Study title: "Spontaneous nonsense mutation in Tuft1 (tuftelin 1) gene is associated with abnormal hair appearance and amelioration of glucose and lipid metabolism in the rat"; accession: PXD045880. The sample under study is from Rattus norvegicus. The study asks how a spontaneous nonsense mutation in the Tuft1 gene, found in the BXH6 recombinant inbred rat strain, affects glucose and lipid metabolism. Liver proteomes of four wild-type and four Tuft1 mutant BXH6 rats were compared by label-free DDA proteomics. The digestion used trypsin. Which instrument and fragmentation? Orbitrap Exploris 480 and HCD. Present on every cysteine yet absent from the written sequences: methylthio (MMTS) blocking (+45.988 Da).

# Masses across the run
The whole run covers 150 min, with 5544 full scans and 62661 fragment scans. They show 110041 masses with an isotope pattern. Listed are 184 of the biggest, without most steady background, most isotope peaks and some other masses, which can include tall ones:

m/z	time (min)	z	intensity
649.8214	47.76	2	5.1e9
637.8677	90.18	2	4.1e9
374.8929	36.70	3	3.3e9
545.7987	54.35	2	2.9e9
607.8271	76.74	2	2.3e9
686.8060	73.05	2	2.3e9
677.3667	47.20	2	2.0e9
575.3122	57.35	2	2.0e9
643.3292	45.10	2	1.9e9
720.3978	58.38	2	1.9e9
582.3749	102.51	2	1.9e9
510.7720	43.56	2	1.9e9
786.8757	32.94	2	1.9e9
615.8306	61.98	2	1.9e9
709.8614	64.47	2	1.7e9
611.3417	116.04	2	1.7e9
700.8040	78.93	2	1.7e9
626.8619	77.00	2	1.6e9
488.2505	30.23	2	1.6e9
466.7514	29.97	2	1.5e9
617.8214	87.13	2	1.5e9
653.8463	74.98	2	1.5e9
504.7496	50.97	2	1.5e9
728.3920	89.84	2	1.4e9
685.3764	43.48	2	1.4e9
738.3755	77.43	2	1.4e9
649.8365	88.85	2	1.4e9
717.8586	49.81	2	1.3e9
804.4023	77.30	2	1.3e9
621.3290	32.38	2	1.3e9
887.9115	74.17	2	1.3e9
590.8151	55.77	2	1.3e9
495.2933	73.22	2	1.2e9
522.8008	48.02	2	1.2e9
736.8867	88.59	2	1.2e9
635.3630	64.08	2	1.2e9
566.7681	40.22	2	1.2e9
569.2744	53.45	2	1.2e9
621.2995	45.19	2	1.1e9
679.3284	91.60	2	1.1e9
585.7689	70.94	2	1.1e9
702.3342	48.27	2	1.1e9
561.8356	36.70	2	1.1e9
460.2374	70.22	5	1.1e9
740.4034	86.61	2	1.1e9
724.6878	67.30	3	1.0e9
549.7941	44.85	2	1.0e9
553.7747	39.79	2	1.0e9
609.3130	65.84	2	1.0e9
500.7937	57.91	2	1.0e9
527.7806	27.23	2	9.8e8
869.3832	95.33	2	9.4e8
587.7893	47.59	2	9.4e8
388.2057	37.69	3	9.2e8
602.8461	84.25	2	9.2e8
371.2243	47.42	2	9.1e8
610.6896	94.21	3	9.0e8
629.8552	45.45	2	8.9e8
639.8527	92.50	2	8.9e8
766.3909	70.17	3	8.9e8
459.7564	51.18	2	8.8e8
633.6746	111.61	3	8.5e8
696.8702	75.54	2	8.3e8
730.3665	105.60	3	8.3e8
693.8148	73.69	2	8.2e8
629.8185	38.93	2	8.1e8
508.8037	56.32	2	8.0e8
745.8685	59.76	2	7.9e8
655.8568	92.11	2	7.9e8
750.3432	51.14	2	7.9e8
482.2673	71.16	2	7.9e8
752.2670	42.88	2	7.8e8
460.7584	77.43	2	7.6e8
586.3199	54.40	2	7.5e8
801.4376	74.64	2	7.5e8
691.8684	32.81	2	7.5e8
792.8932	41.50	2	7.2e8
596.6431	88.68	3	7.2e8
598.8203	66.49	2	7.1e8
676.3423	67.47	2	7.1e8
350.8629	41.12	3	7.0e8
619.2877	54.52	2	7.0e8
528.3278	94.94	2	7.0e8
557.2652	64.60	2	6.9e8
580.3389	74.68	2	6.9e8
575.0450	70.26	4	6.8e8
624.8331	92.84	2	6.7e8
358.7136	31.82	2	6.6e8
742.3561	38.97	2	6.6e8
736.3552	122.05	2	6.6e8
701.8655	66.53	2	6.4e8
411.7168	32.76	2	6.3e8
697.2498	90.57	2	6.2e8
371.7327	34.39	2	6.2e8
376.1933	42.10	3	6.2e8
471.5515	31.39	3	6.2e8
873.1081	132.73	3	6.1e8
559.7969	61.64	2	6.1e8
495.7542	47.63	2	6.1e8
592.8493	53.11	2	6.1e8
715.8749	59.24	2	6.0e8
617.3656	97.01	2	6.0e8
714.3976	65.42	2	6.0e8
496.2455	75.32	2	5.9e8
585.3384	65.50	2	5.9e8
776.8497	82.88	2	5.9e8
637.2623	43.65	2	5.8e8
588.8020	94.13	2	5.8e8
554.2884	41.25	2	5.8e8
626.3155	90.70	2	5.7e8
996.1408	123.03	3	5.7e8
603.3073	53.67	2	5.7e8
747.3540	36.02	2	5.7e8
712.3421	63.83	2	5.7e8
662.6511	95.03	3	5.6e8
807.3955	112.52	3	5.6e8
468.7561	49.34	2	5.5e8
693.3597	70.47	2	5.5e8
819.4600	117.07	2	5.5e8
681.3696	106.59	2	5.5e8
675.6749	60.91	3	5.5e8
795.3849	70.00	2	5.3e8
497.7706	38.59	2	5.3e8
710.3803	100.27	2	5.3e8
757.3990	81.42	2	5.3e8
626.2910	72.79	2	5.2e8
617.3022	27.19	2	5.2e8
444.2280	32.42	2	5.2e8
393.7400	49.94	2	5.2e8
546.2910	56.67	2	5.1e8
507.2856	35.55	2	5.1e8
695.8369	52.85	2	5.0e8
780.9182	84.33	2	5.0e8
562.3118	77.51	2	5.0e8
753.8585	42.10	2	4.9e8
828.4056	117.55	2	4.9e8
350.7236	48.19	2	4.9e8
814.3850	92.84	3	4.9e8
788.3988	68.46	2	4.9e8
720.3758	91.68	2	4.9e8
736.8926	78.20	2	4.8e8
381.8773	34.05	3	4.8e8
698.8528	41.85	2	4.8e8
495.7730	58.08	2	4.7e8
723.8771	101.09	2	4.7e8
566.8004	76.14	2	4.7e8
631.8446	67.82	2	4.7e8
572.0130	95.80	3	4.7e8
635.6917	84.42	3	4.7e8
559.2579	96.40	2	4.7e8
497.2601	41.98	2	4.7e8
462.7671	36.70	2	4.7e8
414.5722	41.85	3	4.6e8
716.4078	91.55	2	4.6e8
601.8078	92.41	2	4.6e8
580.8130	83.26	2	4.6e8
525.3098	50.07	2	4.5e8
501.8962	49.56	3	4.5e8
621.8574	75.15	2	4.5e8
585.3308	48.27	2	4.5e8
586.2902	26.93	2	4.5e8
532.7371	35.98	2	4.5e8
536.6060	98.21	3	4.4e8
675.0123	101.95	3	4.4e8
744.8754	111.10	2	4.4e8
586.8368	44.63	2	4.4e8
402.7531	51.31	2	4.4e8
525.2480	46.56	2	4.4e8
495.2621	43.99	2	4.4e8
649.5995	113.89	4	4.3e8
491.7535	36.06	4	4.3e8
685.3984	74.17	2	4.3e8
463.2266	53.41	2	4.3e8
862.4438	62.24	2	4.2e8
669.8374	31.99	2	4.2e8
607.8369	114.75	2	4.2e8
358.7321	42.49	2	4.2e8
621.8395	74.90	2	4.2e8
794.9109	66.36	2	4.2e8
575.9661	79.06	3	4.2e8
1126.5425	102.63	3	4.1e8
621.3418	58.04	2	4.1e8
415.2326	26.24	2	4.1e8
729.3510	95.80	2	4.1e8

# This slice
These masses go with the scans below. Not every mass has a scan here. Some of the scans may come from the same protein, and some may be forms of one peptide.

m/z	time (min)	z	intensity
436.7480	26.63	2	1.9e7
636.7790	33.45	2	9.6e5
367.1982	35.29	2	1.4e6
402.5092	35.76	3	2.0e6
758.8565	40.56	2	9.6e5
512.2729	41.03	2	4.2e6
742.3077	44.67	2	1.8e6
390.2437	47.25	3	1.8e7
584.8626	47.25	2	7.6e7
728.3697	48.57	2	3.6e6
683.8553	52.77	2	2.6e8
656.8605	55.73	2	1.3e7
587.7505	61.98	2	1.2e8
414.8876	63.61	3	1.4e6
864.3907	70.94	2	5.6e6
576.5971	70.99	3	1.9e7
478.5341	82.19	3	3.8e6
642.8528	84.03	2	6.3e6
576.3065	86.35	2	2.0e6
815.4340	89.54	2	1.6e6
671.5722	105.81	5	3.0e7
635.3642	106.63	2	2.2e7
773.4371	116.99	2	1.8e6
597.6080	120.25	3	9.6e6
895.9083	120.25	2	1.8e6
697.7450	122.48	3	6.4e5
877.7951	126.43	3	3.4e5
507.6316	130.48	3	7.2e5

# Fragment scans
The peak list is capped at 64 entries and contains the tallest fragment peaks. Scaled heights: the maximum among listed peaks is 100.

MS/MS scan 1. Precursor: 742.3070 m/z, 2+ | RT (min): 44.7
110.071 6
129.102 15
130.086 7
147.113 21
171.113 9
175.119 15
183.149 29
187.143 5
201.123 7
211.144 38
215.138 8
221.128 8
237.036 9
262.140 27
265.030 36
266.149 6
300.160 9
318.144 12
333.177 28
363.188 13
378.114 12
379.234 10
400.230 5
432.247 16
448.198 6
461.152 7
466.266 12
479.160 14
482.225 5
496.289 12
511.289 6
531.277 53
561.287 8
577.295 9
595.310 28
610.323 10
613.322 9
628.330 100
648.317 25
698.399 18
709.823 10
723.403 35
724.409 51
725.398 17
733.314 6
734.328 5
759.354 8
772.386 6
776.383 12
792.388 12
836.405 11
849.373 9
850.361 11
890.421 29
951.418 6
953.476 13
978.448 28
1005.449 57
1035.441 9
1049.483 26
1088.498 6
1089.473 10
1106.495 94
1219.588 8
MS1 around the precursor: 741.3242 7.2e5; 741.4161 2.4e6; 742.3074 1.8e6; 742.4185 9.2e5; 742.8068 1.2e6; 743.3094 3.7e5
Assigned peaks:
mz,ion
147.113,y1 +K
262.140,y2 +D
333.177,y3 +A
432.247,y4 +V
561.287,y5 +E
648.317,y6 +S
776.383,y7 +Q
890.421,y8 +N
1005.449,y9 +D
1106.495,y10 +T
1219.588,y11 +I
265.030,b2 +CD
378.114,b3 +I
479.160,b4 +T
129.102,y1-H2O
130.086,y1-NH3
759.354,y7-NH3
1088.498,y10-H2O
1089.473,y10-NH3
461.152,b4-H2O
237.036,a2
What it could be:
1) CDITDNQSEVADK	secure

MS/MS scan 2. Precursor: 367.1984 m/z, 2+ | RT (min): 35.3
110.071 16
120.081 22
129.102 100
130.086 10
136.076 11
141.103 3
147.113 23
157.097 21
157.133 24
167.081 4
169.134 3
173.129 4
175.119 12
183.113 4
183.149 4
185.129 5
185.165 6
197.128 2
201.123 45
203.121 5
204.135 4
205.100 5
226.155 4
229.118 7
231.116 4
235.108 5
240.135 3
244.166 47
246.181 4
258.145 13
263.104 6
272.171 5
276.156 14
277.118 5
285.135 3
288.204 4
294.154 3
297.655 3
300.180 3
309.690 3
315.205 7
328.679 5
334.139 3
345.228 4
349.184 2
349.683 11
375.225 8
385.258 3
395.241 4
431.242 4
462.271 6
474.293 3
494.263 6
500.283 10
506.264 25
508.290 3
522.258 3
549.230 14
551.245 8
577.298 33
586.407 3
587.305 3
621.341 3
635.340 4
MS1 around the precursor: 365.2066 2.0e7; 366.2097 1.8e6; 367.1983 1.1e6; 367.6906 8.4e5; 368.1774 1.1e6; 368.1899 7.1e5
Assigned peaks:
mz,ion
147.113,y1 +K
244.166,y2 +P
315.205,y3 +A
462.271,y4 +F
577.298,y5 +D
157.097,b2 +GV
130.086,y1-NH3
226.155,y2-H2O
129.102,a2
235.108,int(DF-CO)
263.104,int(DF)
334.139,int(DFA)
120.081,immonium F
What it could be:
1) GVDFAPK	probable

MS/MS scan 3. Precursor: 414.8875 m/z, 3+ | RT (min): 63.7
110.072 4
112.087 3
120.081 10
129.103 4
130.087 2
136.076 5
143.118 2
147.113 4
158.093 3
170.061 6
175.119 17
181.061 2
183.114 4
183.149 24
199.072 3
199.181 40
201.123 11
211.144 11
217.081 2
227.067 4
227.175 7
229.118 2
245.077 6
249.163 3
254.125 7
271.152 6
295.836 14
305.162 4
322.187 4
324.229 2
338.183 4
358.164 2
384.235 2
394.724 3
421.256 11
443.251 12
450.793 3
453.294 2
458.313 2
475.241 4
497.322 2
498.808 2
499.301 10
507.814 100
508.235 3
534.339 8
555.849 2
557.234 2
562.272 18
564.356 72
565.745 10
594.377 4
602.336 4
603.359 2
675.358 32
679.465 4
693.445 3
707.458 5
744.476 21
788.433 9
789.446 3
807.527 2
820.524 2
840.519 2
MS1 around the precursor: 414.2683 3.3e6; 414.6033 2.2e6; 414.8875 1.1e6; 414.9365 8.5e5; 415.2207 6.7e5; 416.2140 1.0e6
Assigned peaks:
mz,ion
175.119,y1 +R
475.241,y3 +YH
562.272,y4 +S
675.358,y5 +L
338.183,y5 2+
788.433,y6 +I
394.724,y6 2+
443.251,y7 2+ +P
295.836,y7 3+
245.077,b2 +ED
358.164,b3 +I
158.093,y1-NH3
227.067,b2-H2O
217.081,a2
324.229,int(IPI)
110.072,immonium H
112.087,immonium R-NH3
136.076,immonium Y
What it could be:
1) EDIPILSYHR	secure
Probably co-isolated: LINRPIIVFR (3+, m/z 414.27): b2 227.175, y2 322.187, y3 421.256, b4 497.322, y4 534.339, b6 707.458, y6 744.476

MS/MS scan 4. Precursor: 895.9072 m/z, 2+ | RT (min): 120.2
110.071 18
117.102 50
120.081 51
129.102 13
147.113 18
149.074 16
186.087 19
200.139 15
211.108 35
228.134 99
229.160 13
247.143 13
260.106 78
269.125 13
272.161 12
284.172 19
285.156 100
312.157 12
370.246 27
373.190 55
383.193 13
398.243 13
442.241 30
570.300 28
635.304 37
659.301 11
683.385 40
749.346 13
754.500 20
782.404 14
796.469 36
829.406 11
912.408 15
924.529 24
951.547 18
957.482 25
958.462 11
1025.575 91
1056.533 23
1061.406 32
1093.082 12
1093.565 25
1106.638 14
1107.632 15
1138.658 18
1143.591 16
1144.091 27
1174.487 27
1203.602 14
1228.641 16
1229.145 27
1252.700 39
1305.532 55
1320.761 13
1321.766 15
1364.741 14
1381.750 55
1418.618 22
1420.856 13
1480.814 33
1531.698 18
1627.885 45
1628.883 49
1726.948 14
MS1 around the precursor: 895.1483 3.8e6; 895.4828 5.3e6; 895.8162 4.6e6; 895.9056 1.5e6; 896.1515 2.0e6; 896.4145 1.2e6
Assigned peaks:
mz,ion
147.113,y1 +K
635.304,y5
749.346,y6 +N
912.408,y7 +Y
1061.406,y8 +C
1174.487,y9 +L
1305.532,y10 +M
1418.618,y11 +I
1531.698,y12 +L
260.106,b2 +MQ
373.190,b3 +L
129.102,y1-H2O
120.081,immonium F
What it could be:
1) MQLIMLCYNPDFEK	secure

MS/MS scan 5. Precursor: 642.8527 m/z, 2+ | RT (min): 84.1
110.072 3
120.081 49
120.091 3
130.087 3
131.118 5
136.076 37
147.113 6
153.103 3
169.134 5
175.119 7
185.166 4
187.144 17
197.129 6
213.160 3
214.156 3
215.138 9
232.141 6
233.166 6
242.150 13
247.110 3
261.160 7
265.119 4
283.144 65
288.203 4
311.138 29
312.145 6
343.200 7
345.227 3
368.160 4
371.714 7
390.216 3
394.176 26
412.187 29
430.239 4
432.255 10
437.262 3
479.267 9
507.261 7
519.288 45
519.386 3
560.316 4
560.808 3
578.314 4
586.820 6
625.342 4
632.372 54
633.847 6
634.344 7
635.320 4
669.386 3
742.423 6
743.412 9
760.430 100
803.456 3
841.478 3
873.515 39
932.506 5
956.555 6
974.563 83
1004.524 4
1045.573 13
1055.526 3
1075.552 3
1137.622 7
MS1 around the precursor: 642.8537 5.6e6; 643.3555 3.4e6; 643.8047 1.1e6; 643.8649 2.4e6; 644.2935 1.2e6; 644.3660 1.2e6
Assigned peaks:
mz,ion
175.119,y1 +R
232.141,y2 +G
345.227,y3 +L
432.255,y4 +S
519.288,y5 +S
632.372,y6 +I
760.430,y7 +Q
873.515,y8 +I
437.262,y8 2+
974.563,y9 +T
1137.622,y10 +Y
311.138,b2 +FY
412.187,b3 +T
742.423,y7-H2O
371.714,y7-H2O 2+
956.555,y9-H2O
479.267,y9-NH3 2+
560.316,y10-H2O 2+
560.808,y10-NH3 2+
394.176,b3-H2O
507.261,b4-H2O
635.320,b5-H2O
283.144,a2
633.847,precursor-H2O 2+
634.344,precursor-NH3 2+
187.144,int(TI-CO)
197.129,int(TI-H2O)
214.156,int(IQ-CO)
215.138,int(TI)
242.150,int(IQ)
247.110,int(YT-H2O)
265.119,int(YT)
343.200,int(TIQ)
120.081,immonium F
136.076,immonium Y
What it could be:
1) FYTIQISSLGR	secure

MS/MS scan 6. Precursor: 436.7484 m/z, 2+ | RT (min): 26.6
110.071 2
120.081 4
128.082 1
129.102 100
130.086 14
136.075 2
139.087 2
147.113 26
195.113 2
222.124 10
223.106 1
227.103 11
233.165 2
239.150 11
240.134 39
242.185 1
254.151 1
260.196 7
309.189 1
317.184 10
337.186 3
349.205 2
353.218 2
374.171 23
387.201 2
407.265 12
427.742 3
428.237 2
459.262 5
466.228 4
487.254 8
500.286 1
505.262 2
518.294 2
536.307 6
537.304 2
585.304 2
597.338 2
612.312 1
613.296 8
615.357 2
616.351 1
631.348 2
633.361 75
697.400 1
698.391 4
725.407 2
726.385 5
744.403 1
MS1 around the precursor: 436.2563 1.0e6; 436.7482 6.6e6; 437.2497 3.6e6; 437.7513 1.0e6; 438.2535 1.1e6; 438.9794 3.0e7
Assigned peaks:
mz,ion
147.113,y1 +K
260.196,y2 +L
407.265,y3 +F
536.307,y4 +E
633.361,y5 +P
317.184,y5 2+
240.134,b2 +(pyro)-QK
337.186,b3 +P
466.228,b4 +E
613.296,b5 +F
726.385,b6 +L
129.102,y1-H2O
130.086,y1-NH3
242.185,y2-H2O
518.294,y4-H2O
222.124,b2-H2O
223.106,b2-NH3
309.189,a3
585.304,a5
698.391,a6
427.742,precursor-H2O 2+
428.237,precursor-NH3 2+
227.103,int(PE)
374.171,int(PEF)
487.254,int(PEFL)
120.081,immonium F
What it could be:
1) (pyro)-QKPEFLK	secure

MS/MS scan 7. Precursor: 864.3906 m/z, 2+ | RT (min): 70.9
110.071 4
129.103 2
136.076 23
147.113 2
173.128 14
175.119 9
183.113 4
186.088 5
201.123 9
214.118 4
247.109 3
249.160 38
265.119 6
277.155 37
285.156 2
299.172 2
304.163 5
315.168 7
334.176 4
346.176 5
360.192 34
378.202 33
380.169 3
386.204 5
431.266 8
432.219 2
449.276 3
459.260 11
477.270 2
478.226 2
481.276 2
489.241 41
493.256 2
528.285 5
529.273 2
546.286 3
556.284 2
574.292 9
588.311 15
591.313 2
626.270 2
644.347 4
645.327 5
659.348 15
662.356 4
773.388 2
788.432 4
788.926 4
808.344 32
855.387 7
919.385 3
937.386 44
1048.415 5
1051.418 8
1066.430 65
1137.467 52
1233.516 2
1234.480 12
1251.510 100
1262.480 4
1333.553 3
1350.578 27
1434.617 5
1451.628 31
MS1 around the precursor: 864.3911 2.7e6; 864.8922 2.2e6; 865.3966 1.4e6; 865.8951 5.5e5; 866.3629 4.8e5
Assigned peaks:
mz,ion
175.119,y1 +R
304.163,y2 +E
432.219,y3 +Q
489.241,y4 +G
588.311,y5 +V
659.348,y6 +A
808.344,y7 +C
937.386,y8 +E
1066.430,y9 +E
1137.467,y10 +A
1251.510,y11 +N
1350.578,y12 +V
1451.628,y13 +T
277.155,b2 +LY
378.202,b3 +T
477.270,b4 +V
591.313,b5 +N
662.356,b6 +A
1048.415,y9-H2O
1234.480,y11-NH3
1333.553,y12-NH3
360.192,b3-H2O
459.260,b4-H2O
574.292,b5-NH3
645.327,b6-NH3
773.388,b7-H2O
1051.418,b9-H2O
249.160,a2
449.276,a4
855.387,precursor-H2O 2+
173.128,int(TV-CO)
183.113,int(TV-H2O)
186.088,int(NA)
201.123,int(TV)
214.118,int(VN)
247.109,int(YT-H2O)
265.119,int(YT)
285.156,int(VNA)
315.168,int(TVN)
386.204,int(TVNA)
136.076,immonium Y
What it could be:
1) LYTVNAEECAVGQER	secure

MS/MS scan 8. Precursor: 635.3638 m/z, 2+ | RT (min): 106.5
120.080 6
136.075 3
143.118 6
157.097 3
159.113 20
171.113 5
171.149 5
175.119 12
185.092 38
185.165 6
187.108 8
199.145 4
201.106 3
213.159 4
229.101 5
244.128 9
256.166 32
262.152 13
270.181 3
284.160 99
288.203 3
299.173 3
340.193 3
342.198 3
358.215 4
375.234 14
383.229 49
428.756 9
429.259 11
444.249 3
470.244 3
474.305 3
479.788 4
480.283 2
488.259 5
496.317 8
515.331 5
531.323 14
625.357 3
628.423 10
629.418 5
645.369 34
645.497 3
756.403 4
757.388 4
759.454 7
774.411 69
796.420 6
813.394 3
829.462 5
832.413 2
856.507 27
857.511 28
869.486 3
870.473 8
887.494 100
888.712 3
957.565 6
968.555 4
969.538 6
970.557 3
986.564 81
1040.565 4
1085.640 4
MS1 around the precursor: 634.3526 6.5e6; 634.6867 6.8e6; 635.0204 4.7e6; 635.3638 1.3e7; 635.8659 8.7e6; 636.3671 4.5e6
Assigned peaks:
mz,ion
175.119,y1 +R
262.152,y2 +S
375.234,y3 +L
474.305,y4 +V
531.323,y5 +G
645.369,y6 +N
774.411,y7 +E
887.494,y8 +L
444.249,y8 2+
986.564,y9 +V
1085.640,y10 +V
185.092,b2 +(ac)-AA
284.160,b3 +V
383.229,b4 +V
496.317,b5 +L
625.357,b6 +E
796.420,b8 +NG
756.403,y7-H2O
757.388,y7-NH3
869.486,y8-H2O
870.473,y8-NH3
968.555,y9-H2O
969.538,y9-NH3
157.097,a2
256.166,a3
143.118,int(AV-CO)
171.113,int(AV)
171.149,int(VV-CO)
185.165,int(VL-CO)
199.145,int(VV)
213.159,int(VL)
270.181,int(AVV)
What it could be:
1) (ac)-AAVVLENGVLSR	secure

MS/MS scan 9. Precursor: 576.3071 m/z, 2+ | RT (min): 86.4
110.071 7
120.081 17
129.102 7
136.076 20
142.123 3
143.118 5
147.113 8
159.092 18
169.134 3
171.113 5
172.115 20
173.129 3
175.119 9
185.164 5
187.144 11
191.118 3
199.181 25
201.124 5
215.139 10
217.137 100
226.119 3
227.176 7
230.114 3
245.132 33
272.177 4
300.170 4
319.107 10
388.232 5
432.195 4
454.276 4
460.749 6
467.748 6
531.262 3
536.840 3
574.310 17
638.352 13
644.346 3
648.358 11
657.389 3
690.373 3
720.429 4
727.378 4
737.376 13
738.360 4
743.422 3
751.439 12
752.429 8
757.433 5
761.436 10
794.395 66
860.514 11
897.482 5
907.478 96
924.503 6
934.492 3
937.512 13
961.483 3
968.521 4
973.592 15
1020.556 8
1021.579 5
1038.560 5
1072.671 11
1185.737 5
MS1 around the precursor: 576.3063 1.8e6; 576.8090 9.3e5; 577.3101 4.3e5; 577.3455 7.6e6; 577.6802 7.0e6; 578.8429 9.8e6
Assigned peaks:
mz,ion
175.119,y1 +R
388.232,y3 +NV
574.310,y4 +W
737.376,y5 +Y
794.395,y6 +G
907.478,y7 +L
1020.556,y8 +I
245.132,b2 +MI
217.137,a2
143.118,int(LG-CO)
171.113,int(LG)
199.181,int(IL-CO)
227.176,int(IL)
136.076,immonium Y
159.092,immonium W
What it could be:
1) MILGYWNVR	secure

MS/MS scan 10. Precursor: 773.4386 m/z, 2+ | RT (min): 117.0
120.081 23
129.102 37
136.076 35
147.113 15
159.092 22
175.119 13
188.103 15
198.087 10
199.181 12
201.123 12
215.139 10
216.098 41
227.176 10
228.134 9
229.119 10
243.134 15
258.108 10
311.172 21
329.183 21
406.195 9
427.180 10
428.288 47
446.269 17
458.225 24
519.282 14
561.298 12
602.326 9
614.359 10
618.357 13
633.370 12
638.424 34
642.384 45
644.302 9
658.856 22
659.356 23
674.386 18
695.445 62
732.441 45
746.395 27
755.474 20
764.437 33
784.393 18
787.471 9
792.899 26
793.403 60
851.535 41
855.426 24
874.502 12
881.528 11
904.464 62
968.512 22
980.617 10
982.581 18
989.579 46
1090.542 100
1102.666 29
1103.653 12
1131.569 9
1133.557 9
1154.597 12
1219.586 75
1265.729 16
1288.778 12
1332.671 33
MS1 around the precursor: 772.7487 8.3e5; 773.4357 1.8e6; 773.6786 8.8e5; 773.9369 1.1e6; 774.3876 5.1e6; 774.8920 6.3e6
Assigned peaks:
mz,ion
175.119,y1 +R
732.441,y6
989.579,y9 +GSI
1102.666,y10 +L
1288.778,y12 +SV
258.108,b2 +QE
618.357,y5-NH3
427.180,b4-NH3
764.437,precursor-H2O 2+
120.081,immonium F
What it could be:
1) QESVLGSIPLLSFR	probable

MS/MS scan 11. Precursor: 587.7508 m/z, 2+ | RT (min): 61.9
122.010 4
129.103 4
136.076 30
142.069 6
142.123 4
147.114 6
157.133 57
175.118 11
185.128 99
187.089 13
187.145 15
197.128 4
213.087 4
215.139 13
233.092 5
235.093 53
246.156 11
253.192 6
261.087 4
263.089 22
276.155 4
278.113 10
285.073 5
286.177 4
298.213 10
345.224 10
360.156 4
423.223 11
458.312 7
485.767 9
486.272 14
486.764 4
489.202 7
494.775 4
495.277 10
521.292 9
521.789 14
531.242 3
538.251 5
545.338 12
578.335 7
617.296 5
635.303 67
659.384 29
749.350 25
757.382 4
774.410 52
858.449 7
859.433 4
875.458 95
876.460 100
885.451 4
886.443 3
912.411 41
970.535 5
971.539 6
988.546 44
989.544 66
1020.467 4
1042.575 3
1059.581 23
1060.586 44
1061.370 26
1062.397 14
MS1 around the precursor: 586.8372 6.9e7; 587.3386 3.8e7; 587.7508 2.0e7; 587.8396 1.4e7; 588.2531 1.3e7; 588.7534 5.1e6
Compared with scan 4, the neutral mass is about 616.31 Da lighter. Shared peaks include that scan's y1, y5, y6 and y7.
Assigned peaks:
mz,ion
147.114,y1 +K
276.155,y2 +E
423.223,y3 +F
538.251,y4 +D
635.303,y5 +P
749.350,y6 +N
912.411,y7 +Y
263.089,b2 +LC
129.103,y1-H2O
617.296,y5-H2O
235.093,a2
360.156,int(PDF)
489.202,int(PDFE)
136.076,immonium Y
What it could be:
1) LCYNPDFEK	secure
Probably co-isolated: IALTDNSLVAR (2+, m/z 586.84): y1 175.118, b2 185.128, y2 246.156, b3 298.213, y3 345.224, y4 458.312, y5 545.338, y6 659.384, y7 774.410, y8 875.458, y9 988.546, y10 1059.581

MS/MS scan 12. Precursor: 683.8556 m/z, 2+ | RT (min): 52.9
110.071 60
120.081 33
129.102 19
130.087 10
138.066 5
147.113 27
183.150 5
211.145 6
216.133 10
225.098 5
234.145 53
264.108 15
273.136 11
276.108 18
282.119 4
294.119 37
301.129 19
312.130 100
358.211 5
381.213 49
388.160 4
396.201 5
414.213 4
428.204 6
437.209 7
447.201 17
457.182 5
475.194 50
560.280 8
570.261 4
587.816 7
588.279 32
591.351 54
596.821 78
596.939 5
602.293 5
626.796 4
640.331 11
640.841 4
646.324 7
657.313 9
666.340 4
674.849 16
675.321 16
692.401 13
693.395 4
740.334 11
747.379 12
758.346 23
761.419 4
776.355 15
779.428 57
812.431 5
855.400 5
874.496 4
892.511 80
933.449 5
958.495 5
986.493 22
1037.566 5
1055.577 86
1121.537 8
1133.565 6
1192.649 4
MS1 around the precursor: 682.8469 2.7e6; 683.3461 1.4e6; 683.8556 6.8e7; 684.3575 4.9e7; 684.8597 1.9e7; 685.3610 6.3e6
Assigned peaks:
mz,ion
147.113,y1 +K
234.145,y2 +S
381.213,y3 +F
591.351,y5 +PI
692.401,y6 +T
779.428,y7 +S
892.511,y8 +L
1055.577,y9 +Y
1192.649,y10 +H
596.821,y10 2+
640.331,y11 2+ +S
312.130,b3 +SSH
475.194,b4 +Y
588.279,b5 +L
776.355,b7 +ST
437.209,b8 2+ +P
986.493,b9 +I
1133.565,b10 +F
129.102,y1-H2O
130.087,y1-NH3
216.133,y2-H2O
761.419,y7-H2O
874.496,y8-H2O
1037.566,y9-H2O
587.816,y10-H2O 2+
294.119,b3-H2O
457.182,b4-H2O
570.261,b5-H2O
758.346,b7-H2O
855.400,b8-H2O
428.204,b8-H2O 2+
447.201,a4
560.280,a5
958.495,a9
674.849,precursor-H2O 2+
183.150,int(PI-CO)
211.145,int(PI)
225.098,int(SH)
273.136,int(HY-CO)
301.129,int(HY)
358.211,int(PIF)
388.160,int(SHY)
414.213,int(HYL)
110.071,immonium H
120.081,immonium F
What it could be:
1) SSHYLSTPIFSK	secure
Probably co-isolated: VFTSWTGGGAAASR (2+, m/z 684.34): y8 646.324, y9 747.379, y10 933.449, y12 1121.537

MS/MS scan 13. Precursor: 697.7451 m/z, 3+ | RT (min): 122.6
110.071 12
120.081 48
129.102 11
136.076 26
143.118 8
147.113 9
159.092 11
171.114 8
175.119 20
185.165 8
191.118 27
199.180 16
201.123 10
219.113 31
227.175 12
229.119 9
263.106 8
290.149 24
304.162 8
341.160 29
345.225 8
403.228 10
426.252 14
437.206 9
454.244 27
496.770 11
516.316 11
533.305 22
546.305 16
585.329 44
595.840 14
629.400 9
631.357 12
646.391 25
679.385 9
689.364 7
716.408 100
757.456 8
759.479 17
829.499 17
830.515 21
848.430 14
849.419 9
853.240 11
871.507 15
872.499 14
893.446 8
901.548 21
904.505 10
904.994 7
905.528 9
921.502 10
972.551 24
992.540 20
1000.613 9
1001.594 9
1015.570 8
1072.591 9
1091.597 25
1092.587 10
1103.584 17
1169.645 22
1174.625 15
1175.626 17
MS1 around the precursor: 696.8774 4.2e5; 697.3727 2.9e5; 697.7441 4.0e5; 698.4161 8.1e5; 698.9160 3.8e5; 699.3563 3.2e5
Assigned peaks:
mz,ion
175.119,y1 +R
345.225,y3 +GL
533.305,y5 +TS
646.391,y6 +L
759.479,y7 +I
830.515,y8 +A
901.548,y9 +A
1000.613,y10 +V
227.175,b2 +LL
921.502,b8
992.540,b9 +A
496.770,b9 2+
1091.597,b10 +V
546.305,b10 2+
595.840,b11 2+ +V
631.357,b12 2+ +A
199.180,a2
110.071,immonium H
159.092,immonium W
What it could be:
1) LLWHGTNVAVVAAILTSGLR	secure
Probably co-isolated: AFAMTNQILVER (2+, m/z 696.87): b2 219.113, b3 290.149, y2 304.162, y3 403.228, y4 516.316, y5 629.400, y6 757.456, y7 871.507, y8 972.551, y9 1103.584, y10 1174.625

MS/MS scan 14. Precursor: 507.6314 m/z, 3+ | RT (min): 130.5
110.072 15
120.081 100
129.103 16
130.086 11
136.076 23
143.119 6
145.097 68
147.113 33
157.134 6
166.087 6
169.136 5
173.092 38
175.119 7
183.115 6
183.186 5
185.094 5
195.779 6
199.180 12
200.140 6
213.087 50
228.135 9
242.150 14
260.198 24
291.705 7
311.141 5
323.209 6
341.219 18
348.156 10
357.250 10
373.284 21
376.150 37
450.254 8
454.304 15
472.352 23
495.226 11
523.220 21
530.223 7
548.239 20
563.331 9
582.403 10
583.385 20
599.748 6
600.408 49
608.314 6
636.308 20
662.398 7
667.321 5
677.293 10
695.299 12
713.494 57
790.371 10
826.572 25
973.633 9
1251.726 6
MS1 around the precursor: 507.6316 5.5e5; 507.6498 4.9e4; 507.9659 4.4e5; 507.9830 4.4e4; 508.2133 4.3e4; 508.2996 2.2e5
Assigned peaks:
mz,ion
147.113,y1 +K
260.198,y2 +L
373.284,y3 +L
472.352,y4 +V
600.408,y5 +Q
713.494,y6 +L
357.250,y6 2+
826.572,y7 +L
973.633,y8 +F
1251.726,y10 +DY
173.092,b2 +TA
548.239,b5 +PDY
695.299,b6 +F
129.103,y1-H2O
130.086,y1-NH3
583.385,y5-NH3
530.223,b5-H2O
677.293,b6-H2O
790.371,b7-H2O
145.097,a2
242.150,a3
185.094,int(PD-CO)
200.140,int(QV-CO)
213.087,int(PD)
228.135,int(QV)
311.141,int(YF)
341.219,int(LQV)
376.150,int(PDY)
454.304,int(LLQV)
523.220,int(PDYF)
636.308,int(PDYFL)
120.081,immonium F
136.076,immonium Y
What it could be:
1) TAPDYFLLQVLLK	secure

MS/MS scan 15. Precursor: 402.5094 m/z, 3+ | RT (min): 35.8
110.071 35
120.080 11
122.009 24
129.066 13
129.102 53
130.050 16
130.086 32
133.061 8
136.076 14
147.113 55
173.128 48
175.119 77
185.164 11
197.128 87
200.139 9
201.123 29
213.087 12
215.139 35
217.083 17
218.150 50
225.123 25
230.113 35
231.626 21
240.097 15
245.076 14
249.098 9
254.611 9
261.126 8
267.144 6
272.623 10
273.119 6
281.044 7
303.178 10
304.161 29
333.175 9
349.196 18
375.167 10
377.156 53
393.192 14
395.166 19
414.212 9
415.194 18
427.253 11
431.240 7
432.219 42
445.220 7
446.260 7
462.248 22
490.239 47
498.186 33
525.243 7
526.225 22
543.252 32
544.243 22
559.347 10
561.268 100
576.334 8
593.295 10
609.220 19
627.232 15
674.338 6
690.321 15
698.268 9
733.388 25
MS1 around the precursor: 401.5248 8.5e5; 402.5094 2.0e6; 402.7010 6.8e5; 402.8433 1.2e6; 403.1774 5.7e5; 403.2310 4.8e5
Assigned peaks:
mz,ion
147.113,y1 +K
218.150,y2 +A
349.196,y3 +M
498.186,y4 +C
627.232,y5 +E
698.268,y6 +A
395.166,b3 +EQH
129.102,y1-H2O
130.086,y1-NH3
200.139,y2-H2O
201.123,y2-NH3
609.220,y5-H2O
240.097,b2-H2O
377.156,b3-H2O
490.239,b4-H2O
690.321,b6-H2O
230.113,a2
110.071,immonium H
What it could be:
1) EQHIAECMAK	secure

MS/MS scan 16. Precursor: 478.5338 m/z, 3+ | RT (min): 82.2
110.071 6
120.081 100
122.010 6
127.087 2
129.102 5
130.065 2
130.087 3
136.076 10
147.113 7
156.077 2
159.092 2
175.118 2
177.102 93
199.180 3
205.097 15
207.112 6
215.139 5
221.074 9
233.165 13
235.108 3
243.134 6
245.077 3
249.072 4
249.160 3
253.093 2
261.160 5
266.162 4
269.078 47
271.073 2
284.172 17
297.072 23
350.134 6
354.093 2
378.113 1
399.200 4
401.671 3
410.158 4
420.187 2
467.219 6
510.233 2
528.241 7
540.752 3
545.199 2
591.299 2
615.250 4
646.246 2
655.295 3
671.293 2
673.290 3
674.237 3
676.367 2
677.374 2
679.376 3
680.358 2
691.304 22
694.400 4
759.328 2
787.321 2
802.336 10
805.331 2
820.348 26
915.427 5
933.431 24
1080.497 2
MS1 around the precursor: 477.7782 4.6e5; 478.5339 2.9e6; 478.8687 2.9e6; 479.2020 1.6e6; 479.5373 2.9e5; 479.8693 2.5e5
Assigned peaks:
mz,ion
147.113,y1 +K
284.172,y2 +H
399.200,y3 +D
528.241,y4 +E
691.304,y5 +Y
820.348,y6 +E
933.431,y7 +L
467.219,y7 2+
1080.497,y8 +F
540.752,y8 2+
615.250,y9 2+ +C
205.097,b2 +GF
354.093,b3 +C
129.102,y1-H2O
130.087,y1-NH3
266.162,y2-H2O
510.233,y4-H2O
673.290,y5-H2O
802.336,y6-H2O
401.671,y6-H2O 2+
915.427,y7-H2O
177.102,a2
215.139,int(LE-CO)
233.165,int(FL-CO)
243.134,int(LE)
245.077,int(ED)
253.093,int(DH)
261.160,int(FL)
269.078,int(FC-CO)
297.072,int(FC)
410.158,int(CFL)
545.199,int(YEDH)
110.071,immonium H
120.081,immonium F
136.076,immonium Y
What it could be:
1) GFCFLEYEDHK	secure

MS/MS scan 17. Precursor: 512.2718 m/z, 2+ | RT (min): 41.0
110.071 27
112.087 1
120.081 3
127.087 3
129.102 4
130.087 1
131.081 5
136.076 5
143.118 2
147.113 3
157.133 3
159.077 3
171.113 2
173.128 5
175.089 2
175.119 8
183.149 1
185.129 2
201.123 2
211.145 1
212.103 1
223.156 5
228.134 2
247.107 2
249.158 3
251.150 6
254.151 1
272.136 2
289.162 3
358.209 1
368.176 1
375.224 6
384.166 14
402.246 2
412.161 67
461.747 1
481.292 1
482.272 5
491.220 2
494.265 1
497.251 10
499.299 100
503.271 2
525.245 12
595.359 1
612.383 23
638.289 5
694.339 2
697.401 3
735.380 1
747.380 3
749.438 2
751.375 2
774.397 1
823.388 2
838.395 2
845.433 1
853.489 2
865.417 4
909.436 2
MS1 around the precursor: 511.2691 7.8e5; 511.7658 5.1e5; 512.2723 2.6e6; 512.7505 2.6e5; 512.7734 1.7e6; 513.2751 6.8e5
Assigned peaks:
mz,ion
175.119,y1 +R
289.162,y2 +N
402.246,y3 +I
251.150,b2 +HL
735.380,b6
272.136,y2-NH3
223.156,a2
110.071,immonium H
112.087,immonium R-NH3
What it could be:
1) HLQNEINR	probable

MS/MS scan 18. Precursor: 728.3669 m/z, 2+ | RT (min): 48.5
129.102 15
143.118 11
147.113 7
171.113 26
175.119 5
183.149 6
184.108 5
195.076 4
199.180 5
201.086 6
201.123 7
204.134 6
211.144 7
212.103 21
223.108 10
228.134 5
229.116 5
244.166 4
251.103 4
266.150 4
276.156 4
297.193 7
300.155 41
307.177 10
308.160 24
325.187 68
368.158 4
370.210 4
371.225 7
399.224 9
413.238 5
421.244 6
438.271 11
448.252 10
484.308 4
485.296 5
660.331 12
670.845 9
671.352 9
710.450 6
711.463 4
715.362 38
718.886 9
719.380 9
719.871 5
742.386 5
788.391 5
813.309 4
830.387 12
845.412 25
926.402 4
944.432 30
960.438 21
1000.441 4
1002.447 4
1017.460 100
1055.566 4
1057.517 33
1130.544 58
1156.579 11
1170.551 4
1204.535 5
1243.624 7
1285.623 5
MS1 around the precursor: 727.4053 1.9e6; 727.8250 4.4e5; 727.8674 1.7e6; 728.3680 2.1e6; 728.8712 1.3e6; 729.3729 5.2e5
Assigned peaks:
mz,ion
147.113,y1 +K
276.156,y2 +E
715.362,y6
830.387,y7 +D
944.432,y8 +N
1057.517,y9 +L
1156.579,y10 +V
1285.623,y11 +E
171.113,b2 +VA
300.155,b3 +E
399.224,b4 +V
129.102,y1-H2O
143.118,a2
413.238,int(AEVL)
What it could be:
1) VAEVLNDPENVEK	probable

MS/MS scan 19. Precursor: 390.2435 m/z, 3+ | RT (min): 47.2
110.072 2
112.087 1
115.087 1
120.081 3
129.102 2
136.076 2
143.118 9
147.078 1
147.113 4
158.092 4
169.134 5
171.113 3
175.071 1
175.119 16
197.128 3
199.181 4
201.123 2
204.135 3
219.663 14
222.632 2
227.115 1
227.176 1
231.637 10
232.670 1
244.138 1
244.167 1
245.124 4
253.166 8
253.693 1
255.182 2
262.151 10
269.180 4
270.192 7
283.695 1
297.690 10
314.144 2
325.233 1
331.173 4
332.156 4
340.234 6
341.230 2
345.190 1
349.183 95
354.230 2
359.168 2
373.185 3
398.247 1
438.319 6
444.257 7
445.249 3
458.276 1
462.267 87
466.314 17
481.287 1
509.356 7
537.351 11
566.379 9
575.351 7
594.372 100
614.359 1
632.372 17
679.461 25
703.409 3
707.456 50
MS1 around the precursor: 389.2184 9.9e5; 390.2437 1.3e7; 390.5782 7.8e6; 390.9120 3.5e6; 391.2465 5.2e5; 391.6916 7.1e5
Assigned peaks:
mz,ion
175.119,y1 +R
262.151,y2 +S
349.183,y3 +S
462.267,y4 +L
231.637,y4 2+
575.351,y5 +L
632.372,y6 +G
703.409,y7 +A
270.192,b2 +LR
466.314,b4 +PV
537.351,b5 +A
269.180,b5 2+
594.372,b6 +G
297.690,b6 2+
707.456,b7 +L
354.230,b7 2+
158.092,y1-NH3
244.138,y2-H2O
245.124,y2-NH3
331.173,y3-H2O
332.156,y3-NH3
444.257,y4-H2O
222.632,y4-H2O 2+
614.359,y6-H2O
253.166,b2-NH3
438.319,a4
509.356,a5
566.379,a6
679.461,a7
143.118,int(VA-CO)
147.078,int(SS-CO)
169.134,int(PV-CO)
171.113,int(VA)
175.071,int(SS)
197.128,int(PV)
199.181,int(LL-CO)
201.123,int(LS)
227.176,int(LL)
112.087,immonium R-NH3
What it could be:
1) LRPVAGLLSSR	secure

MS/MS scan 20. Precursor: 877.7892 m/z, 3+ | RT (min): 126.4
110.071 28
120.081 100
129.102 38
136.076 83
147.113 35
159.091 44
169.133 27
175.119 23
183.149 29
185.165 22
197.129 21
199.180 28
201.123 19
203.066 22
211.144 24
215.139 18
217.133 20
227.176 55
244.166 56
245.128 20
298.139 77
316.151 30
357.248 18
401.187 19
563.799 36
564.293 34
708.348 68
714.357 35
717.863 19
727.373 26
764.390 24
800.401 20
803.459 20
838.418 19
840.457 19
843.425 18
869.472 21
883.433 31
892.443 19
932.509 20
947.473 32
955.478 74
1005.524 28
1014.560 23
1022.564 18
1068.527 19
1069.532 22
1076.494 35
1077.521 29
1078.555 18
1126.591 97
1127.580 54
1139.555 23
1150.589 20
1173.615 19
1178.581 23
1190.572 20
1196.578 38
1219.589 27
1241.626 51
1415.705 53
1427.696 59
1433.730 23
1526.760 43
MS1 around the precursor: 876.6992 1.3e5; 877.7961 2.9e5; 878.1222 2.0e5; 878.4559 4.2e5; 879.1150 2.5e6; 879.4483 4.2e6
Assigned peaks:
mz,ion
147.113,y1 +K
244.166,y2 +P
357.248,y3 +I
1126.591,y10
563.799,y10 2+
1241.626,y11 +D
1427.696,y12 +W
714.357,y12 2+
1526.760,y13 +V
203.066,b2 +DS
316.151,b3 +L
129.102,y1-H2O
298.139,b3-H2O
110.071,immonium H
136.076,immonium Y
159.091,immonium W
What it could be:
1) DSLYTEGILIVWDPSVYHADIPK	probable

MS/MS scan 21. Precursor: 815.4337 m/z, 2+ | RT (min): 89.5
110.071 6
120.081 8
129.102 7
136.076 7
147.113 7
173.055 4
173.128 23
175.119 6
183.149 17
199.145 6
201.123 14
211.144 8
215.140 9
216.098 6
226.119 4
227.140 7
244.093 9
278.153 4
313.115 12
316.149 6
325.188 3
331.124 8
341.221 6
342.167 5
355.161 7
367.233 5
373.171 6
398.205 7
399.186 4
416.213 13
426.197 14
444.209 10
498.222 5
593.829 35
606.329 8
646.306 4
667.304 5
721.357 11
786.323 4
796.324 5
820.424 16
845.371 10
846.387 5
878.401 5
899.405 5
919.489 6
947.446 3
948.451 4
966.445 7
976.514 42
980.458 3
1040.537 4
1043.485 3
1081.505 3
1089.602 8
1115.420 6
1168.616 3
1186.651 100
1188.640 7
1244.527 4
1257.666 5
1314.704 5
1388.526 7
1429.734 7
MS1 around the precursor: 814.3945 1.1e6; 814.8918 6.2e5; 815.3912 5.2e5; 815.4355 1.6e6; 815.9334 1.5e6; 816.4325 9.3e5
Assigned peaks:
mz,ion
147.113,y1 +K
278.153,y2 +M
606.329,y5 +QSL
721.357,y6 +D
820.424,y7 +V
919.489,y8 +V
976.514,y9 +G
1089.602,y10 +I
1186.651,y11 +P
593.829,y11 2+
1314.704,y13 +GA
1429.734,y14 +D
201.123,b2 +SL
316.149,b3 +D
373.171,b4 +G
444.209,b5 +A
129.102,y1-H2O
355.161,b4-H2O
426.197,b5-H2O
173.128,a2
416.213,a5
173.055,int(DG)
183.149,int(PI-CO)
199.145,int(VV)
211.144,int(PI)
216.098,int(QS)
226.119,int(GAP)
244.093,int(DQ)
313.115,int(DQS-H2O)
331.124,int(DQS)
367.233,int(PIGV)
What it could be:
1) SLDGAPIGVVDQSLMK	secure

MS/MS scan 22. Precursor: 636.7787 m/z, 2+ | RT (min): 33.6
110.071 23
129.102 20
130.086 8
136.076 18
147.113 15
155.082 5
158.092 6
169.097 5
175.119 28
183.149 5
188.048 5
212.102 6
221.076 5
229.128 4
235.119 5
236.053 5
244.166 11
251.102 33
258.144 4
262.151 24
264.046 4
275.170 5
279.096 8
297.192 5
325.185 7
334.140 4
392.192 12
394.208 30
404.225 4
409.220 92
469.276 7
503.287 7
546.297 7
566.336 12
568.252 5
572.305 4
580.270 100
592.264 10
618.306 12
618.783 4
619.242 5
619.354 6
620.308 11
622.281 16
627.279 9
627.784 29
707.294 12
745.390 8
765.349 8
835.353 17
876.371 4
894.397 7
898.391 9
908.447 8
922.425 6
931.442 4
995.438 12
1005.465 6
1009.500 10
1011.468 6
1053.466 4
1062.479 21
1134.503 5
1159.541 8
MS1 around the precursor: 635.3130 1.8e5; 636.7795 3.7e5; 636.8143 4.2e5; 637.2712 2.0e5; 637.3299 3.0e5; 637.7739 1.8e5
Assigned peaks:
mz,ion
175.119,y1 +R
404.225,y3 +QT
503.287,y4 +V
745.390,y6 +NQ
908.447,y7 +Y
1009.500,y8 +T
264.046,b2 +NC
158.092,y1-NH3
236.053,a2
136.076,immonium Y
What it could be:
1) NCTYNQVQTR	probable

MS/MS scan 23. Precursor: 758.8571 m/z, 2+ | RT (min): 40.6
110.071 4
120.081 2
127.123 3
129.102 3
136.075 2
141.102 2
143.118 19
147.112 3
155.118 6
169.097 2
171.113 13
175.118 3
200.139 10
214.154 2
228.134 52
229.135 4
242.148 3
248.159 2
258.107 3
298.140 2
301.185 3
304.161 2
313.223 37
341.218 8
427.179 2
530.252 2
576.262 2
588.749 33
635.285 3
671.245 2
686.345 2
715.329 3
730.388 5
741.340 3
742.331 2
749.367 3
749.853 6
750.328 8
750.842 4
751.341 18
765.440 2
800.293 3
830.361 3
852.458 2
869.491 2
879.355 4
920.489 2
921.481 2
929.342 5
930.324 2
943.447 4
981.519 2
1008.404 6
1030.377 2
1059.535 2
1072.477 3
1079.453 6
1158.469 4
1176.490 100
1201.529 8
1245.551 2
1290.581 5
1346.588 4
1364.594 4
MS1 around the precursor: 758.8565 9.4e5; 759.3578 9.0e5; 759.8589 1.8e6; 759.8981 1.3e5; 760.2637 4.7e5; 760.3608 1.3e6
Assigned peaks:
mz,ion
147.112,y1 +K
248.159,y2 +T
635.285,y5 +EEE
750.328,y6 +D
879.355,y7 +E
1008.404,y8 +E
1079.453,y9 +A
1176.490,y10 +P
588.749,y10 2+
1346.588,y12 +GI
171.113,b2 +VA
228.134,b3 +G
341.218,b4 +I
129.102,y1-H2O
1158.469,y10-H2O
143.118,a2
200.139,a3
313.223,a4
749.853,precursor-H2O 2+
141.102,int(PA-CO)
169.097,int(PA)
242.148,int(AGI)
298.140,int(PAE)
427.179,int(PAEE)
What it could be:
1) VAGIPAEEDEEETK	secure

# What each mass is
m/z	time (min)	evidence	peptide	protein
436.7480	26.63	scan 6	(pyro)-QKPEFLK	Gstm1
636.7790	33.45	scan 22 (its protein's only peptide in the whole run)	NCTYNQVQTR	Tcea3 (rests on one peptide)
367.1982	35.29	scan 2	GVDFAPK	Skic2
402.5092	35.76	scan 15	EQHIAECMAK	Gadd45gip1
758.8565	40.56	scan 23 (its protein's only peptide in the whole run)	VAGIPAEEDEEETK	Coil (rests on one peptide)
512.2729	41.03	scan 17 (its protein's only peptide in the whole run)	HLQNEINR	Sacs (rests on one peptide)
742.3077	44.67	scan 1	CDITDNQSEVADK	Nup93
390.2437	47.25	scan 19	LRPVAGLLSSR	Pah
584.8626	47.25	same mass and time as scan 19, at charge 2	LRPVAGLLSSR	Pah
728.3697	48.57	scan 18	VAEVLNDPENVEK	Klc1
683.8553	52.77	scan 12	SSHYLSTPIFSK	a variant or close relative of Gstm1
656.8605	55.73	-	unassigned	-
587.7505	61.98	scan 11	LCYNPDFEK	Gstm1 (or a close relative)
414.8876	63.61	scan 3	EDIPILSYHR	St6gal1
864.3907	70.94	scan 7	LYTVNAEECAVGQER	Eci3
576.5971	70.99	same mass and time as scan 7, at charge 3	LYTVNAEECAVGQER	Eci3
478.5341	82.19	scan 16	GFCFLEYEDHK	Syncrip
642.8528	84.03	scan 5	FYTIQISSLGR	Gla
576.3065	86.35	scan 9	MILGYWNVR	Gstm1
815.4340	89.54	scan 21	SLDGAPIGVVDQSLMK	Epb41l2
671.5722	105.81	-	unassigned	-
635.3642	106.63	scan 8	(ac)-AAVVLENGVLSR	Pah
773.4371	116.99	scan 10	QESVLGSIPLLSFR	Plekha6
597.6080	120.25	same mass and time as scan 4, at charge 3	MQLIMLCYNPDFEK	Gstm1
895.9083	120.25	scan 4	MQLIMLCYNPDFEK	Gstm1
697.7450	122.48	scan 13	LLWHGTNVAVVAAILTSGLR	Parp3
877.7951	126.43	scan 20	DSLYTEGILIVWDPSVYHADIPK	St6gal1
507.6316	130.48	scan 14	TAPDYFLLQVLLK	Sae1

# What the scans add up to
- Scans 3 and 20: 2 peptides of Beta-galactoside alpha-2,6-sialyltransferase 1 (St6gal1, P13721). These scans cover residues 70-79 and 243-265 of its 403 residues.
- Scans 4, 6, 9, 11 and 12: 5 peptides of Glutathione S-transferase Mu 1 (Gstm1, P04905) or of its close relatives.
- Scans 8 and 19: 2 peptides of Phenylalanine-4-hydroxylase (Pah, P04176). These scans cover residues 2-13 and 242-252 of its 453 residues.